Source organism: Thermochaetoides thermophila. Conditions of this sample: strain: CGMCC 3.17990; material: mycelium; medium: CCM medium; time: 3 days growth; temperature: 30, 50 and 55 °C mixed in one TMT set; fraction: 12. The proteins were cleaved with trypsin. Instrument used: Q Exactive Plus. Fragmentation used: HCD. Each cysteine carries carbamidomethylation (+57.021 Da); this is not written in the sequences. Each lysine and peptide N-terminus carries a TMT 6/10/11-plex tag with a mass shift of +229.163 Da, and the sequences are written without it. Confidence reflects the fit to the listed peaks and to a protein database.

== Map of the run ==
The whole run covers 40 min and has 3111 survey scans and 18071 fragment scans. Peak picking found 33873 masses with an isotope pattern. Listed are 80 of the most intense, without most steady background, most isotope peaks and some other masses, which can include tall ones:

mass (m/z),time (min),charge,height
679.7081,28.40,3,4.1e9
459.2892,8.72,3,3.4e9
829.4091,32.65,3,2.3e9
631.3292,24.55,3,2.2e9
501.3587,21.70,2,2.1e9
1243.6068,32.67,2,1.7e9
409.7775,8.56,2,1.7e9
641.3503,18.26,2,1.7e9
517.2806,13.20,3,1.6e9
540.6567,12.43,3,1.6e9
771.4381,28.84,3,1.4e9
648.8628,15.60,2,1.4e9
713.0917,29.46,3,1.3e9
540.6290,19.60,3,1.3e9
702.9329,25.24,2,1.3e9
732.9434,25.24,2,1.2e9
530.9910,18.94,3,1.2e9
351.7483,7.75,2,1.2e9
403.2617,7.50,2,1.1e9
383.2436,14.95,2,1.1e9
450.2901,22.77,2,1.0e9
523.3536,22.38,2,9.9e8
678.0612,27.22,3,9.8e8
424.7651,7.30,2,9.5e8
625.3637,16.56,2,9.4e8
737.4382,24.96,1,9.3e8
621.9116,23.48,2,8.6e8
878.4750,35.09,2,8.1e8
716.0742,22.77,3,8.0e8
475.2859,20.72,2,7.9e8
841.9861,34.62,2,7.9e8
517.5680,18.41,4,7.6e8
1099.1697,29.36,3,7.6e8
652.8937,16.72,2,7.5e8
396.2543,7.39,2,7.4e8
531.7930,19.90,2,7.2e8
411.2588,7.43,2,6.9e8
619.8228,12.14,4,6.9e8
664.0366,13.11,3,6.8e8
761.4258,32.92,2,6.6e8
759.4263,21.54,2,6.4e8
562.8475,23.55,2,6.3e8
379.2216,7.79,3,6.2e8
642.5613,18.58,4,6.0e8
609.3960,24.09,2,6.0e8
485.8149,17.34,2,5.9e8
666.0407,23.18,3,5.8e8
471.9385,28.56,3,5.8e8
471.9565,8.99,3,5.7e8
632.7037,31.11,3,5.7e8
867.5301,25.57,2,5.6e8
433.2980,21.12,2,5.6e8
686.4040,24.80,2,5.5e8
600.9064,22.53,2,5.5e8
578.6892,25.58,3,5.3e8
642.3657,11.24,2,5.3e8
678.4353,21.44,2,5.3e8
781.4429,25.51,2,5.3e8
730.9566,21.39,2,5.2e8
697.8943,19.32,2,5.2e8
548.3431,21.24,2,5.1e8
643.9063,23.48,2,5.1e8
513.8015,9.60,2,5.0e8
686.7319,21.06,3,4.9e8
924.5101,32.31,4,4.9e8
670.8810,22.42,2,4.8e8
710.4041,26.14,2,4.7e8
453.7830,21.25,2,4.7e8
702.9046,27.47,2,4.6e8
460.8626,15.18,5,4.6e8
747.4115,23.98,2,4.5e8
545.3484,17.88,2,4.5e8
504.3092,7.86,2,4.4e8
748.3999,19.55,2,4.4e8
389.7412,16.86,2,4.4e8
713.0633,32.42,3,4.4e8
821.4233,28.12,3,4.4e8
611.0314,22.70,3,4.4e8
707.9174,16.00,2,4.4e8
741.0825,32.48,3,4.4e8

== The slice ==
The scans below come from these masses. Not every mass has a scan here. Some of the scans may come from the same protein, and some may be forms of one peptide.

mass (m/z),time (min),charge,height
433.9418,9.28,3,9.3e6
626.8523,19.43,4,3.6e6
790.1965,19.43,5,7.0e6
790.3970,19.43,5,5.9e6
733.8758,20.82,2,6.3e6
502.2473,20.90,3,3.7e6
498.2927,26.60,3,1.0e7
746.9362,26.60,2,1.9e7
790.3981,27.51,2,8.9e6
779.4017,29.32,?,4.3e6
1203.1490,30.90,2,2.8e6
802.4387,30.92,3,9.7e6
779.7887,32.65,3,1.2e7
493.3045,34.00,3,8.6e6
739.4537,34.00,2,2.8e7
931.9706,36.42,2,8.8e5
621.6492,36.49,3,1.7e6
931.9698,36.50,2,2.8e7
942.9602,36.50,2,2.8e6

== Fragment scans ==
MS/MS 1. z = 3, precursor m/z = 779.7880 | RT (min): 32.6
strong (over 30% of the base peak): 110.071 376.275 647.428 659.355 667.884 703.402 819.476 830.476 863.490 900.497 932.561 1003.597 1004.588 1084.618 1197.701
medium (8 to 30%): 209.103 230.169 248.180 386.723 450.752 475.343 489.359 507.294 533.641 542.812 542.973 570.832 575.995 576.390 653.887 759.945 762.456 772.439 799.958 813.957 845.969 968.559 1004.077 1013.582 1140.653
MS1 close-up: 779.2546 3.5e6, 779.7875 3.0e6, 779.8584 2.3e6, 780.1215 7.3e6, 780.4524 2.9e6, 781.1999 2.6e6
Likeliest peptide: ATEAGLQIALHAIGDATVK 0.99
Protein: Amidohydrolase 3 domain-containing protein (CTHT_0055500, G0SC11, Chaetomium thermophilum)
Annotated peaks: 819.476 (y6) | 932.561 (y7) | 900.497 (b7) | 1003.597 (y8) | 1197.701 (b10) | 376.275 (y1) | 1084.618 (b9) | 110.071 (imm H) | 703.402 (b12(2+)) | 667.884 (b11(2+)) | 647.428 (y4) | 659.355 (b5) | 230.169 (cleaved tag) | 772.439 (b6) | 1140.653 (y9) | 1013.582 (b8) | 570.832 (y9(2+)) | 762.456 (y5) | 968.559 (y17(2+)) | 759.945 (b13(2+)) | 576.390 (y3) | 209.103 (internal HA) | 653.887 (y11-H2O(2+)) | 845.969 (b15(2+)) | 475.343 (y2)

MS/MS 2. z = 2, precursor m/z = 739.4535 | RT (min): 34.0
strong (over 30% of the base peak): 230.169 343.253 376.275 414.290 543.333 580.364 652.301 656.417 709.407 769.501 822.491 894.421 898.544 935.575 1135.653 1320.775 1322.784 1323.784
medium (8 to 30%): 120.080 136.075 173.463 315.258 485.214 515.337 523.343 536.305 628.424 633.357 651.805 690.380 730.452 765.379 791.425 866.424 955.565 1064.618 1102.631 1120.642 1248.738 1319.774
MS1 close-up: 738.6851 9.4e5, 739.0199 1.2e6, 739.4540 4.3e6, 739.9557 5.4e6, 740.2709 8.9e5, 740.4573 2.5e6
Likeliest peptide: LAEIIEGFK 0.99
Protein: Autophagy-related protein (CTHT_0057390, G0SCI8, Chaetomium thermophilum)
Annotated peaks: 230.169 (cleaved tag) | 543.333 (b3) | 580.364 (y3) | 656.417 (b4) | 822.491 (y5) | 1135.653 (y8) | 376.275 (y1) | 343.253 (b1) | 709.407 (y4) | 898.544 (b6) | 769.501 (b5) | 935.575 (y6) | 414.290 (b2) | 315.258 (a1) | 1064.618 (y7) | 955.565 (b7) | 120.080 (imm F) | 523.343 (y2) | 1102.631 (b8) | 730.452 (p-H2O(2+)) | 515.337 (a3) | 628.424 (a4)

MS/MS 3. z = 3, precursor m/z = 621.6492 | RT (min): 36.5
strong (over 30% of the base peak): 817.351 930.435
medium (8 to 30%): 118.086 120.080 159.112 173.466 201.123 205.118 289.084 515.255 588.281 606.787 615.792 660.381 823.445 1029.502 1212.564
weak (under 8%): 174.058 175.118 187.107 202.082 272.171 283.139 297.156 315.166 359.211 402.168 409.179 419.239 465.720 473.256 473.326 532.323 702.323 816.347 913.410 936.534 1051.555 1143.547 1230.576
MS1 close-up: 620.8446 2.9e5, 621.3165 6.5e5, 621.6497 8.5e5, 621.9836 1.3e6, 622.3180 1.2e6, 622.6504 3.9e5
Likeliest peptide: ENDNDIVNSIMALSV 0.99
Protein: Nascent polypeptide-associated complex subunit alpha (CTHT_0014480, G0S1Q9, Chaetomium thermophilum)
Annotated peaks: 817.351 (b5) | 930.435 (b6) | 205.118 (y2) | 1029.502 (b7) | 118.086 (y1) | 1212.564 (b9-H2O) | 588.281 (b3) | 201.123 (internal SI) | 702.323 (b4) | 315.166 (internal NSI) | 1230.576 (b9) | 1143.547 (b8) | 202.082 (internal NS) | 187.107 (y2-H2O) | 473.256 (b2) | 297.156 (internal NSI-H2O) | 913.410 (b6-NH3) | 359.211 (b1)

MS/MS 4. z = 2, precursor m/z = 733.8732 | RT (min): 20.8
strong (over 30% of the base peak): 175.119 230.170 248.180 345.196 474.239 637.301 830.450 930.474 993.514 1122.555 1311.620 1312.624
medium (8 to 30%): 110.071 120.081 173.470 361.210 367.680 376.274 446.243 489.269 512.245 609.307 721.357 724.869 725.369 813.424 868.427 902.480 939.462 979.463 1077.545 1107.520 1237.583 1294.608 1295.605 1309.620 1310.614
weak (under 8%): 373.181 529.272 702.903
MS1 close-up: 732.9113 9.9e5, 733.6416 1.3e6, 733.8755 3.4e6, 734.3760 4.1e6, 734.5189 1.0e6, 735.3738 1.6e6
Likeliest peptide: DEYPPVFSQR 0.99
Protein: Altered inheritance of mitochondria protein 11 (AIM11, G0S1B0, Chaetomium thermophilum)
Annotated peaks: 637.301 (b3) | 830.450 (y7) | 474.239 (b2) | 230.170 (cleaved tag) | 175.119 (y1) | 993.514 (y8) | 930.474 (b6) | 345.196 (b1) | 1122.555 (y9) | 609.307 (a3) | 446.243 (a2) | 813.424 (y7-NH3) | 120.081 (imm F) | 725.369 (p-NH3(2+)) | 1077.545 (b7) | 902.480 (a6) | 724.869 (p-H2O(2+)) | 373.181 (y3-NH3)

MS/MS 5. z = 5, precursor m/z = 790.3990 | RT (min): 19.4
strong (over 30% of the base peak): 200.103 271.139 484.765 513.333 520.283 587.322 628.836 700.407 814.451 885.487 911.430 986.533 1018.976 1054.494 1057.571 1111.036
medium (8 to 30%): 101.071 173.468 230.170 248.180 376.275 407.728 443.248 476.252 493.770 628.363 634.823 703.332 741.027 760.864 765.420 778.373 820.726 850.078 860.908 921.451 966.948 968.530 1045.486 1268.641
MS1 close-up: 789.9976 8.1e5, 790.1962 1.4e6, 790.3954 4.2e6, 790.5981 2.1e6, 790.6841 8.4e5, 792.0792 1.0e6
Likeliest peptide: IEDLNATAQAAAAQQLASQTAEHDHTGHAHDHK as its M+2 isotope 0.98
Protein: Nascent polypeptide-associated complex subunit alpha (CTHT_0014480, G0S1Q9, Chaetomium thermophilum)
Annotated peaks: 814.451 (b5) | 587.322 (b3) | 1054.494 (y17(2+)) | 513.333 (y2) | 885.487 (b6) | 700.407 (b4) | 1018.976 (y16(2+)) | 200.103 (internal AQ) | 1111.036 (y18(2+)) | 1057.571 (b8) | 986.533 (b7) | 911.430 (y14(2+)) | 271.139 (internal AQA) | 376.275 (y1) | 760.864 (y11(2+)) | 968.530 (b7-H2O) | 634.823 (y9(2+)) | 230.170 (cleaved tag) | 628.363 (y3) | 765.420 (y4) | 1268.641 (y9) | 860.908 (y13(2+)) | 966.948 (y15-NH3(2+)) | 850.078 (y21(3+)) | 703.332 (y17(3+)) | 1045.486 (y17-H2O(2+)) | 101.071 (imm Q) | 741.027 (y18(3+))

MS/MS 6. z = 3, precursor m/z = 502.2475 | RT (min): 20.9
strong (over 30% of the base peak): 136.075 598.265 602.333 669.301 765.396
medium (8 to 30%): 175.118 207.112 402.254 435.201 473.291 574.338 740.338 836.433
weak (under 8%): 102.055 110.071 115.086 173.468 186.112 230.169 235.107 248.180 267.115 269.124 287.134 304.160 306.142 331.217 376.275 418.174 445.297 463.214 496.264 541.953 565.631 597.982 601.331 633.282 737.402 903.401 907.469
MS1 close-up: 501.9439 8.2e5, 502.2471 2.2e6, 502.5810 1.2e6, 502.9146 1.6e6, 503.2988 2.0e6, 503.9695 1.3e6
Likeliest peptide: TAAEYAAYMER 0.99
Protein: Uncharacterized protein (CTHT_0019620, G0S346, Chaetomium thermophilum)
Annotated peaks: 602.333 (b4) | 136.075 (imm Y) | 669.301 (y5) | 765.396 (b5) | 598.265 (y4) | 740.338 (y6) | 473.291 (b3) | 435.201 (y3) | 175.118 (y1) | 836.433 (b6) | 574.338 (a4) | 402.254 (b2) | 207.112 (internal YA-CO) | 737.402 (a5) | 230.169 (cleaved tag) | 903.401 (y7) | 907.469 (b7) | 235.107 (internal YA) | 287.134 (y2-NH3) | 304.160 (y2) | 418.174 (y3-NH3) | 445.297 (a3) | 331.217 (b1) | 306.142 (internal YAA) | 102.055 (imm E)

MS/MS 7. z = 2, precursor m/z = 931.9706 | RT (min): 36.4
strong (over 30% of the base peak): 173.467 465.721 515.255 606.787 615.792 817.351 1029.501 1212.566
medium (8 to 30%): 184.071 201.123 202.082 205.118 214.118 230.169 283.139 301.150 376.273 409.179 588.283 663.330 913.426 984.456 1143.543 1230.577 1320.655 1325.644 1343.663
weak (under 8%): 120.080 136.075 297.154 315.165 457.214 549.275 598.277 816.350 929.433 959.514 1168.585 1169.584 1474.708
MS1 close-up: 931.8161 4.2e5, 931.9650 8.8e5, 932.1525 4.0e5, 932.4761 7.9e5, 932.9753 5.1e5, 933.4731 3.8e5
Same neutral mass as scan 3, in a different charge state and at about the same time. Shared peaks include that scan's b3, b5, b7, b8, b9 and y2.
Likeliest peptide: ENDNDIVNSIMALSV 0.99
Protein: Nascent polypeptide-associated complex subunit alpha (CTHT_0014480, G0S1Q9, Chaetomium thermophilum)
Annotated peaks: 817.351 (b5) | 1029.501 (b7) | 1212.566 (b9-H2O) | 1230.577 (b9) | 283.139 (internal VNS-H2O) | 1143.543 (b8) | 230.169 (cleaved tag) | 202.082 (internal NS) | 205.118 (y2) | 184.071 (internal NS-H2O) | 1325.644 (b10-H2O) | 201.123 (internal SI) | 588.283 (b3) | 214.118 (internal VN) | 1343.663 (b10) | 301.150 (internal VNS) | 315.165 (internal NSI) | 1474.708 (b11) | 297.154 (internal NSI-H2O)

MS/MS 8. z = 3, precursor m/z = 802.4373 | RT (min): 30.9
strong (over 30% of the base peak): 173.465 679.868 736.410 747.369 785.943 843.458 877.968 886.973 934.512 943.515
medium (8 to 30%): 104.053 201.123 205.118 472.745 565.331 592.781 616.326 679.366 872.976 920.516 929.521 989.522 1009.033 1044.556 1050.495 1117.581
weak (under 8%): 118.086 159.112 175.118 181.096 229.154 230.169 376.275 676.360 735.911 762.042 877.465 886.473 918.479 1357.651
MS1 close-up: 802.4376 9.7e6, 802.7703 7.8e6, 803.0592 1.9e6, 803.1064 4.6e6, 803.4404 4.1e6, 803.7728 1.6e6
Likeliest peptide: ALKENDNDIVN(+0.98)SIMALSV 0.99
Protein: Nascent polypeptide-associated complex subunit alpha (CTHT_0014480, G0S1Q9, Chaetomium thermophilum)
Annotated peaks: 679.868 (b8(2+)) | 877.968 (b12-H2O(2+)) | 886.973 (b12(2+)) | 785.943 (b10(2+)) | 736.410 (b9(2+)) | 943.515 (b13(2+)) | 843.458 (b11(2+)) | 934.512 (b13-H2O(2+)) | 205.118 (y2) | 1009.033 (b14(2+)) | 1044.556 (b15(2+)) | 565.331 (b6(2+)) | 104.053 (imm M) | 201.123 (internal SI) | 230.169 (cleaved tag) | 118.086 (y1)

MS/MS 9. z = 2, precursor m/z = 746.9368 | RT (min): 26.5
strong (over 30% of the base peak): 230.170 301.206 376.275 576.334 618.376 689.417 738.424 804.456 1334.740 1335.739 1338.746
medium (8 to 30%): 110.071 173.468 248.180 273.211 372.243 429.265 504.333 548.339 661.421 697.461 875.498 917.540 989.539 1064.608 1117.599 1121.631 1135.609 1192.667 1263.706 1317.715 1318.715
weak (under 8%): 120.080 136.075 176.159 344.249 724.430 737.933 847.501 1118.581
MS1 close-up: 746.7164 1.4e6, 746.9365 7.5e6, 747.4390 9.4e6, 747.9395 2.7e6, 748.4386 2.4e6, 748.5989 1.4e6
Likeliest peptide: AAGFLWNQK 0.99
Protein: Uncharacterized protein (CTHT_0019620, G0S346, Chaetomium thermophilum)
Annotated peaks: 230.170 (cleaved tag) | 689.417 (b5) | 576.334 (b4) | 804.456 (y4) | 376.275 (y1) | 618.376 (y3) | 301.206 (b1) | 738.424 (p-NH3(2+)) | 1192.667 (y8) | 917.540 (y5) | 875.498 (b6) | 1121.631 (y7) | 504.333 (y2) | 372.243 (b2) | 429.265 (b3) | 989.539 (b7) | 548.339 (a4) | 273.211 (a1) | 1117.599 (b8) | 661.421 (a5) | 1064.608 (y6) | 737.933 (p-H2O(2+)) | 120.080 (imm F) | 344.249 (a2) | 847.501 (a6)

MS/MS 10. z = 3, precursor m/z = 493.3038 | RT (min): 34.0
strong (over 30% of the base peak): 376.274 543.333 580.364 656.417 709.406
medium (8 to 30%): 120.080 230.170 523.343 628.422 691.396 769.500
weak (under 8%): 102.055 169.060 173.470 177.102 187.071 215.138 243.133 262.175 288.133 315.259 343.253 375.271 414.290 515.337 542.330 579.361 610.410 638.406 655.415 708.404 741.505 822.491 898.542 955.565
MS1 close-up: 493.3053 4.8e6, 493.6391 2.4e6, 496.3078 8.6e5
Same neutral mass as scan 2, in a different charge state and at about the same time. Recurring here: that scan's b5, b6, b7, y1, y2, y3, y4 and y5.
Likeliest peptide: LAEIIEGFK 0.99
Protein: Autophagy-related protein (CTHT_0057390, G0SCI8, Chaetomium thermophilum)
Annotated peaks: 656.417 (b4) | 543.333 (b3) | 580.364 (y3) | 376.274 (y1) | 709.406 (y4) | 769.500 (b5) | 523.343 (y2) | 120.080 (imm F) | 691.396 (y4-H2O) | 628.422 (a4) | 230.170 (cleaved tag) | 414.290 (b2) | 515.337 (a3) | 102.055 (imm E) | 343.253 (b1) | 262.175 (y2(2+)) | 822.491 (y5) | 955.565 (b7) | 243.133 (internal EI) | 215.138 (internal EI-CO) | 898.542 (b6) | 741.505 (a5) | 169.060 (internal EG-H2O) | 638.406 (b4-H2O) | 315.259 (a1) | 187.071 (internal EG)

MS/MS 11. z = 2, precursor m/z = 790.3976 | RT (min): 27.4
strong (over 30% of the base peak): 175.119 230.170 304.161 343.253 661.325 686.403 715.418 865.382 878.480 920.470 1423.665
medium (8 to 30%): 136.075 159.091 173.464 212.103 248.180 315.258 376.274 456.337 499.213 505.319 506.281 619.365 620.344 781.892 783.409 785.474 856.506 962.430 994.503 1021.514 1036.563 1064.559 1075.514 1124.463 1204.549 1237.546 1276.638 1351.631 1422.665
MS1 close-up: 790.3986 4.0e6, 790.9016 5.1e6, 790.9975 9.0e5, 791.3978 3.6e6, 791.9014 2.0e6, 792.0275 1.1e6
Likeliest peptide: unidentified

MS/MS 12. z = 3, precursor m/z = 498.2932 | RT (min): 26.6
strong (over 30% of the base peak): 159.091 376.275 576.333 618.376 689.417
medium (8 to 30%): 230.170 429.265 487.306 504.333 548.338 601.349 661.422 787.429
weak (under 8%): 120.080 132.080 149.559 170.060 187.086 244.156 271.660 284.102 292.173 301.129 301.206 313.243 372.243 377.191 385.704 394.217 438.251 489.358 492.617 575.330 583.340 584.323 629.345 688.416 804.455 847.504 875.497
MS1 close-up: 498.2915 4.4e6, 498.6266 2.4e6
The same neutral mass as scan 9, in a different charge state and at about the same time. Recurring here: that scan's b3, b4, b5, b6, y1, y2, y3 and y4.
Likeliest peptide: AAGFLWNQK 0.99
Protein: Uncharacterized protein (CTHT_0019620, G0S346, Chaetomium thermophilum)
Annotated peaks: 576.333 (b4) | 689.417 (b5) | 159.091 (imm W) | 618.376 (y3) | 376.275 (y1) | 548.338 (a4) | 429.265 (b3) | 504.333 (y2) | 601.349 (y3-NH3) | 661.422 (a5) | 230.170 (cleaved tag) | 787.429 (y4-NH3) | 487.306 (y2-NH3) | 804.455 (y4) | 120.080 (imm F) | 372.243 (b2) | 301.206 (b1) | 875.497 (b6) | 394.217 (y4-NH3(2+)) | 301.129 (internal WN) | 492.617 (p-NH3(3+)) | 847.504 (a6) | 244.156 (y2-NH3(2+))

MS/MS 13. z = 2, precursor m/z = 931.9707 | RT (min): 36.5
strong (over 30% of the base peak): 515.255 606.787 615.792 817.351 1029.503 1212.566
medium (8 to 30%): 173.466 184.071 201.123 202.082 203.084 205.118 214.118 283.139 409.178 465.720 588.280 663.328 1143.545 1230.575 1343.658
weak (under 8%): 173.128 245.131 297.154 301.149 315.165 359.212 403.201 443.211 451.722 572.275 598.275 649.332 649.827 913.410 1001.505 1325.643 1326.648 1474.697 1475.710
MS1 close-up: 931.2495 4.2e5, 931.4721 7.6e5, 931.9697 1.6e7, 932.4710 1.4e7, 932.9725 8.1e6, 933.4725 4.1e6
The same precursor as scan 7 and at about the same time. Shared peaks include that scan's b3, b5, b7, b8, b9, b10, b11 and y2.
Likeliest peptide: ENDNDIVNSIMALSV 0.99
Protein: Nascent polypeptide-associated complex subunit alpha (CTHT_0014480, G0S1Q9, Chaetomium thermophilum)
Annotated peaks: 817.351 (b5) | 1029.503 (b7) | 1212.566 (b9-H2O) | 1230.575 (b9) | 1143.545 (b8) | 283.139 (internal VNS-H2O) | 205.118 (y2) | 184.071 (internal NS-H2O) | 588.280 (b3) | 201.123 (internal SI) | 203.084 (internal MA) | 202.082 (internal NS) | 1343.658 (b10) | 214.118 (internal VN) | 1326.648 (b10-H2O iso1) | 1325.643 (b10-H2O) | 301.149 (internal VNS) | 315.165 (internal NSI) | 1475.710 (b11 iso1) | 1474.697 (b11) | 913.410 (b6-NH3) | 245.131 (internal IM) | 1001.505 (a7) | 297.154 (internal NSI-H2O) | 173.128 (internal SI-CO) | 403.201 (internal SIMA) | 359.212 (b1)

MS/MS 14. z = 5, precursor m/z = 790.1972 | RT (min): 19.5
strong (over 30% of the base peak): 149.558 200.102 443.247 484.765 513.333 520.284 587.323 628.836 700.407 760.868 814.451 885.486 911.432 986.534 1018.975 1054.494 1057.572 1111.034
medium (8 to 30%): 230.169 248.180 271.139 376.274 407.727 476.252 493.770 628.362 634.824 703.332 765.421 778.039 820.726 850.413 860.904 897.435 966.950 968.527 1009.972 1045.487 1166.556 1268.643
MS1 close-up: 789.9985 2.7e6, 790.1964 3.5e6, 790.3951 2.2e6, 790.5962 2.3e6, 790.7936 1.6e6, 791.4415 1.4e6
Likeliest peptide: IEDLNATAQAAAAQQLASQTAEHDHTGHAHDHK as its M+1 isotope 0.98
Protein: Nascent polypeptide-associated complex subunit alpha (CTHT_0014480, G0S1Q9, Chaetomium thermophilum)
Annotated peaks: 814.451 (b5) | 1054.494 (y17(2+)) | 587.323 (b3) | 885.486 (b6) | 513.333 (y2) | 700.407 (b4) | 1018.975 (y16(2+)) | 1111.034 (y18(2+)) | 200.102 (internal AQ) | 911.432 (y14(2+)) | 1057.572 (b8) | 986.534 (b7) | 760.868 (y11(2+)) | 634.824 (y9(2+)) | 860.904 (y13(2+)) | 230.169 (cleaved tag) | 968.527 (b7-H2O) | 628.362 (y3) | 271.139 (internal AQA) | 376.274 (y1) | 1166.556 (y19-NH3(2+)) | 703.332 (y17(3+)) | 765.421 (y4) | 966.950 (y15-NH3(2+)) | 1009.972 (y16-H2O(2+)) | 1268.643 (y9) | 897.435 (y23(3+)) | 1045.487 (y17-H2O(2+))

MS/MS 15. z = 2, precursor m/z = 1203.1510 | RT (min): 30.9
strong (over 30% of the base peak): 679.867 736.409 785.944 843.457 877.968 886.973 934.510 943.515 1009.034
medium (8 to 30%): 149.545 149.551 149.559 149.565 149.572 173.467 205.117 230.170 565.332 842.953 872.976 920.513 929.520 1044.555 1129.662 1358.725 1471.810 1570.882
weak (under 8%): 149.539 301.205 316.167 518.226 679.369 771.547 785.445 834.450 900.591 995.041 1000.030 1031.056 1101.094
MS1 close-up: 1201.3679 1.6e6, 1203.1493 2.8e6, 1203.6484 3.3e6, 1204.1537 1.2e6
Same neutral mass as scan 8, at another charge and at about the same time. Recurring here: that scan's b9(2+), b10(2+), b11(2+), b12(2+), b13(2+), b14(2+), b15(2+) and y2.
Likeliest peptide: ALKENDNDIVN(+0.98)SIMALSV 0.98
Protein: Nascent polypeptide-associated complex subunit alpha (CTHT_0014480, G0S1Q9, Chaetomium thermophilum)
Annotated peaks: 843.457 (b11(2+)) | 785.944 (b10(2+)) | 886.973 (b12(2+)) | 736.409 (b9(2+)) | 877.968 (b12-H2O(2+)) | 1009.034 (b14(2+)) | 943.515 (b13(2+)) | 1044.555 (b15(2+)) | 1358.725 (b8) | 1471.810 (b9) | 1129.662 (b6) | 1570.882 (b10) | 230.170 (cleaved tag) | 205.117 (y2) | 316.167 (internal IMA) | 771.547 (b3) | 1101.094 (b16(2+)) | 301.205 (b1) | 834.450 (b11-H2O(2+)) | 1000.030 (b14-H2O(2+)) | 900.591 (b4)

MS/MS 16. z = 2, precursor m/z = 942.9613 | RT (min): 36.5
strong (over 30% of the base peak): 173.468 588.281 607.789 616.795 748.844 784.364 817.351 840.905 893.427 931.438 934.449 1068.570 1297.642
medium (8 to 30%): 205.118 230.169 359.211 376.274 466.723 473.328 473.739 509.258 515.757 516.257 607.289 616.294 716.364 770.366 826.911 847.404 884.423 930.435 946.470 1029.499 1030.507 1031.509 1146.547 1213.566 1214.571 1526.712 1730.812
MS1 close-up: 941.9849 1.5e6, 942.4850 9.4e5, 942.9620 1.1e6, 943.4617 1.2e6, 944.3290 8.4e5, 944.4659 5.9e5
Likeliest peptide: none found

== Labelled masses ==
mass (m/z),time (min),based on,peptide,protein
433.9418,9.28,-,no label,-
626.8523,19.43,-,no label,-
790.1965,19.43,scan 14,IEDLNATAQAAAAQQLASQTAEHDHTGHAHDHK as its M+1 isotope,Nascent polypeptide-associated complex subunit alpha (G0S1Q9)
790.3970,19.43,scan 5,IEDLNATAQAAAAQQLASQTAEHDHTGHAHDHK as its M+2 isotope,Nascent polypeptide-associated complex subunit alpha (G0S1Q9)
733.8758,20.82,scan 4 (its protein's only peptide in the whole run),DEYPPVFSQR,AIM11 (rests on one peptide)
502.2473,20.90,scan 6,TAAEYAAYMER,Uncharacterized protein (G0S346)
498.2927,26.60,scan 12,AAGFLWNQK,Uncharacterized protein (G0S346)
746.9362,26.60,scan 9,AAGFLWNQK,Uncharacterized protein (G0S346)
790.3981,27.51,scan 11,no label,-
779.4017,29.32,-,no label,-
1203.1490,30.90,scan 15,ALKENDNDIVN(+0.98)SIMALSV,Nascent polypeptide-associated complex subunit alpha (G0S1Q9)
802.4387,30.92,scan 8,ALKENDNDIVN(+0.98)SIMALSV,Nascent polypeptide-associated complex subunit alpha (G0S1Q9)
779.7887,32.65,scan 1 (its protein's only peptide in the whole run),ATEAGLQIALHAIGDATVK,Amidohydrolase 3 domain-containing protein (G0SC11) (rests on one peptide)
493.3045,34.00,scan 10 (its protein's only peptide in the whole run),LAEIIEGFK,Autophagy-related protein (G0SCI8) (rests on one peptide)
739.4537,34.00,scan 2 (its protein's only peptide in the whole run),LAEIIEGFK,Autophagy-related protein (G0SCI8) (rests on one peptide)
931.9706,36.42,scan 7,ENDNDIVNSIMALSV,Nascent polypeptide-associated complex subunit alpha (G0S1Q9)
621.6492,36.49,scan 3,ENDNDIVNSIMALSV,Nascent polypeptide-associated complex subunit alpha (G0S1Q9)
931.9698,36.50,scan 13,ENDNDIVNSIMALSV,Nascent polypeptide-associated complex subunit alpha (G0S1Q9)
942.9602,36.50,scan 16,no label,-

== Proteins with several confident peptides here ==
- Scans 3, 5, 7, 8, 13, 14 and 15: 3 peptides of Nascent polypeptide-associated complex subunit alpha (CTHT_0014480, G0S1Q9, Chaetomium thermophilum). These scans cover residues 111-143 and 185-202 of its 202 residues.
- Scans 6, 9 and 12: 2 peptides of Uncharacterized protein (CTHT_0019620, G0S346, Chaetomium thermophilum). These scans cover residues 27-35 and 302-312 of its 569 residues.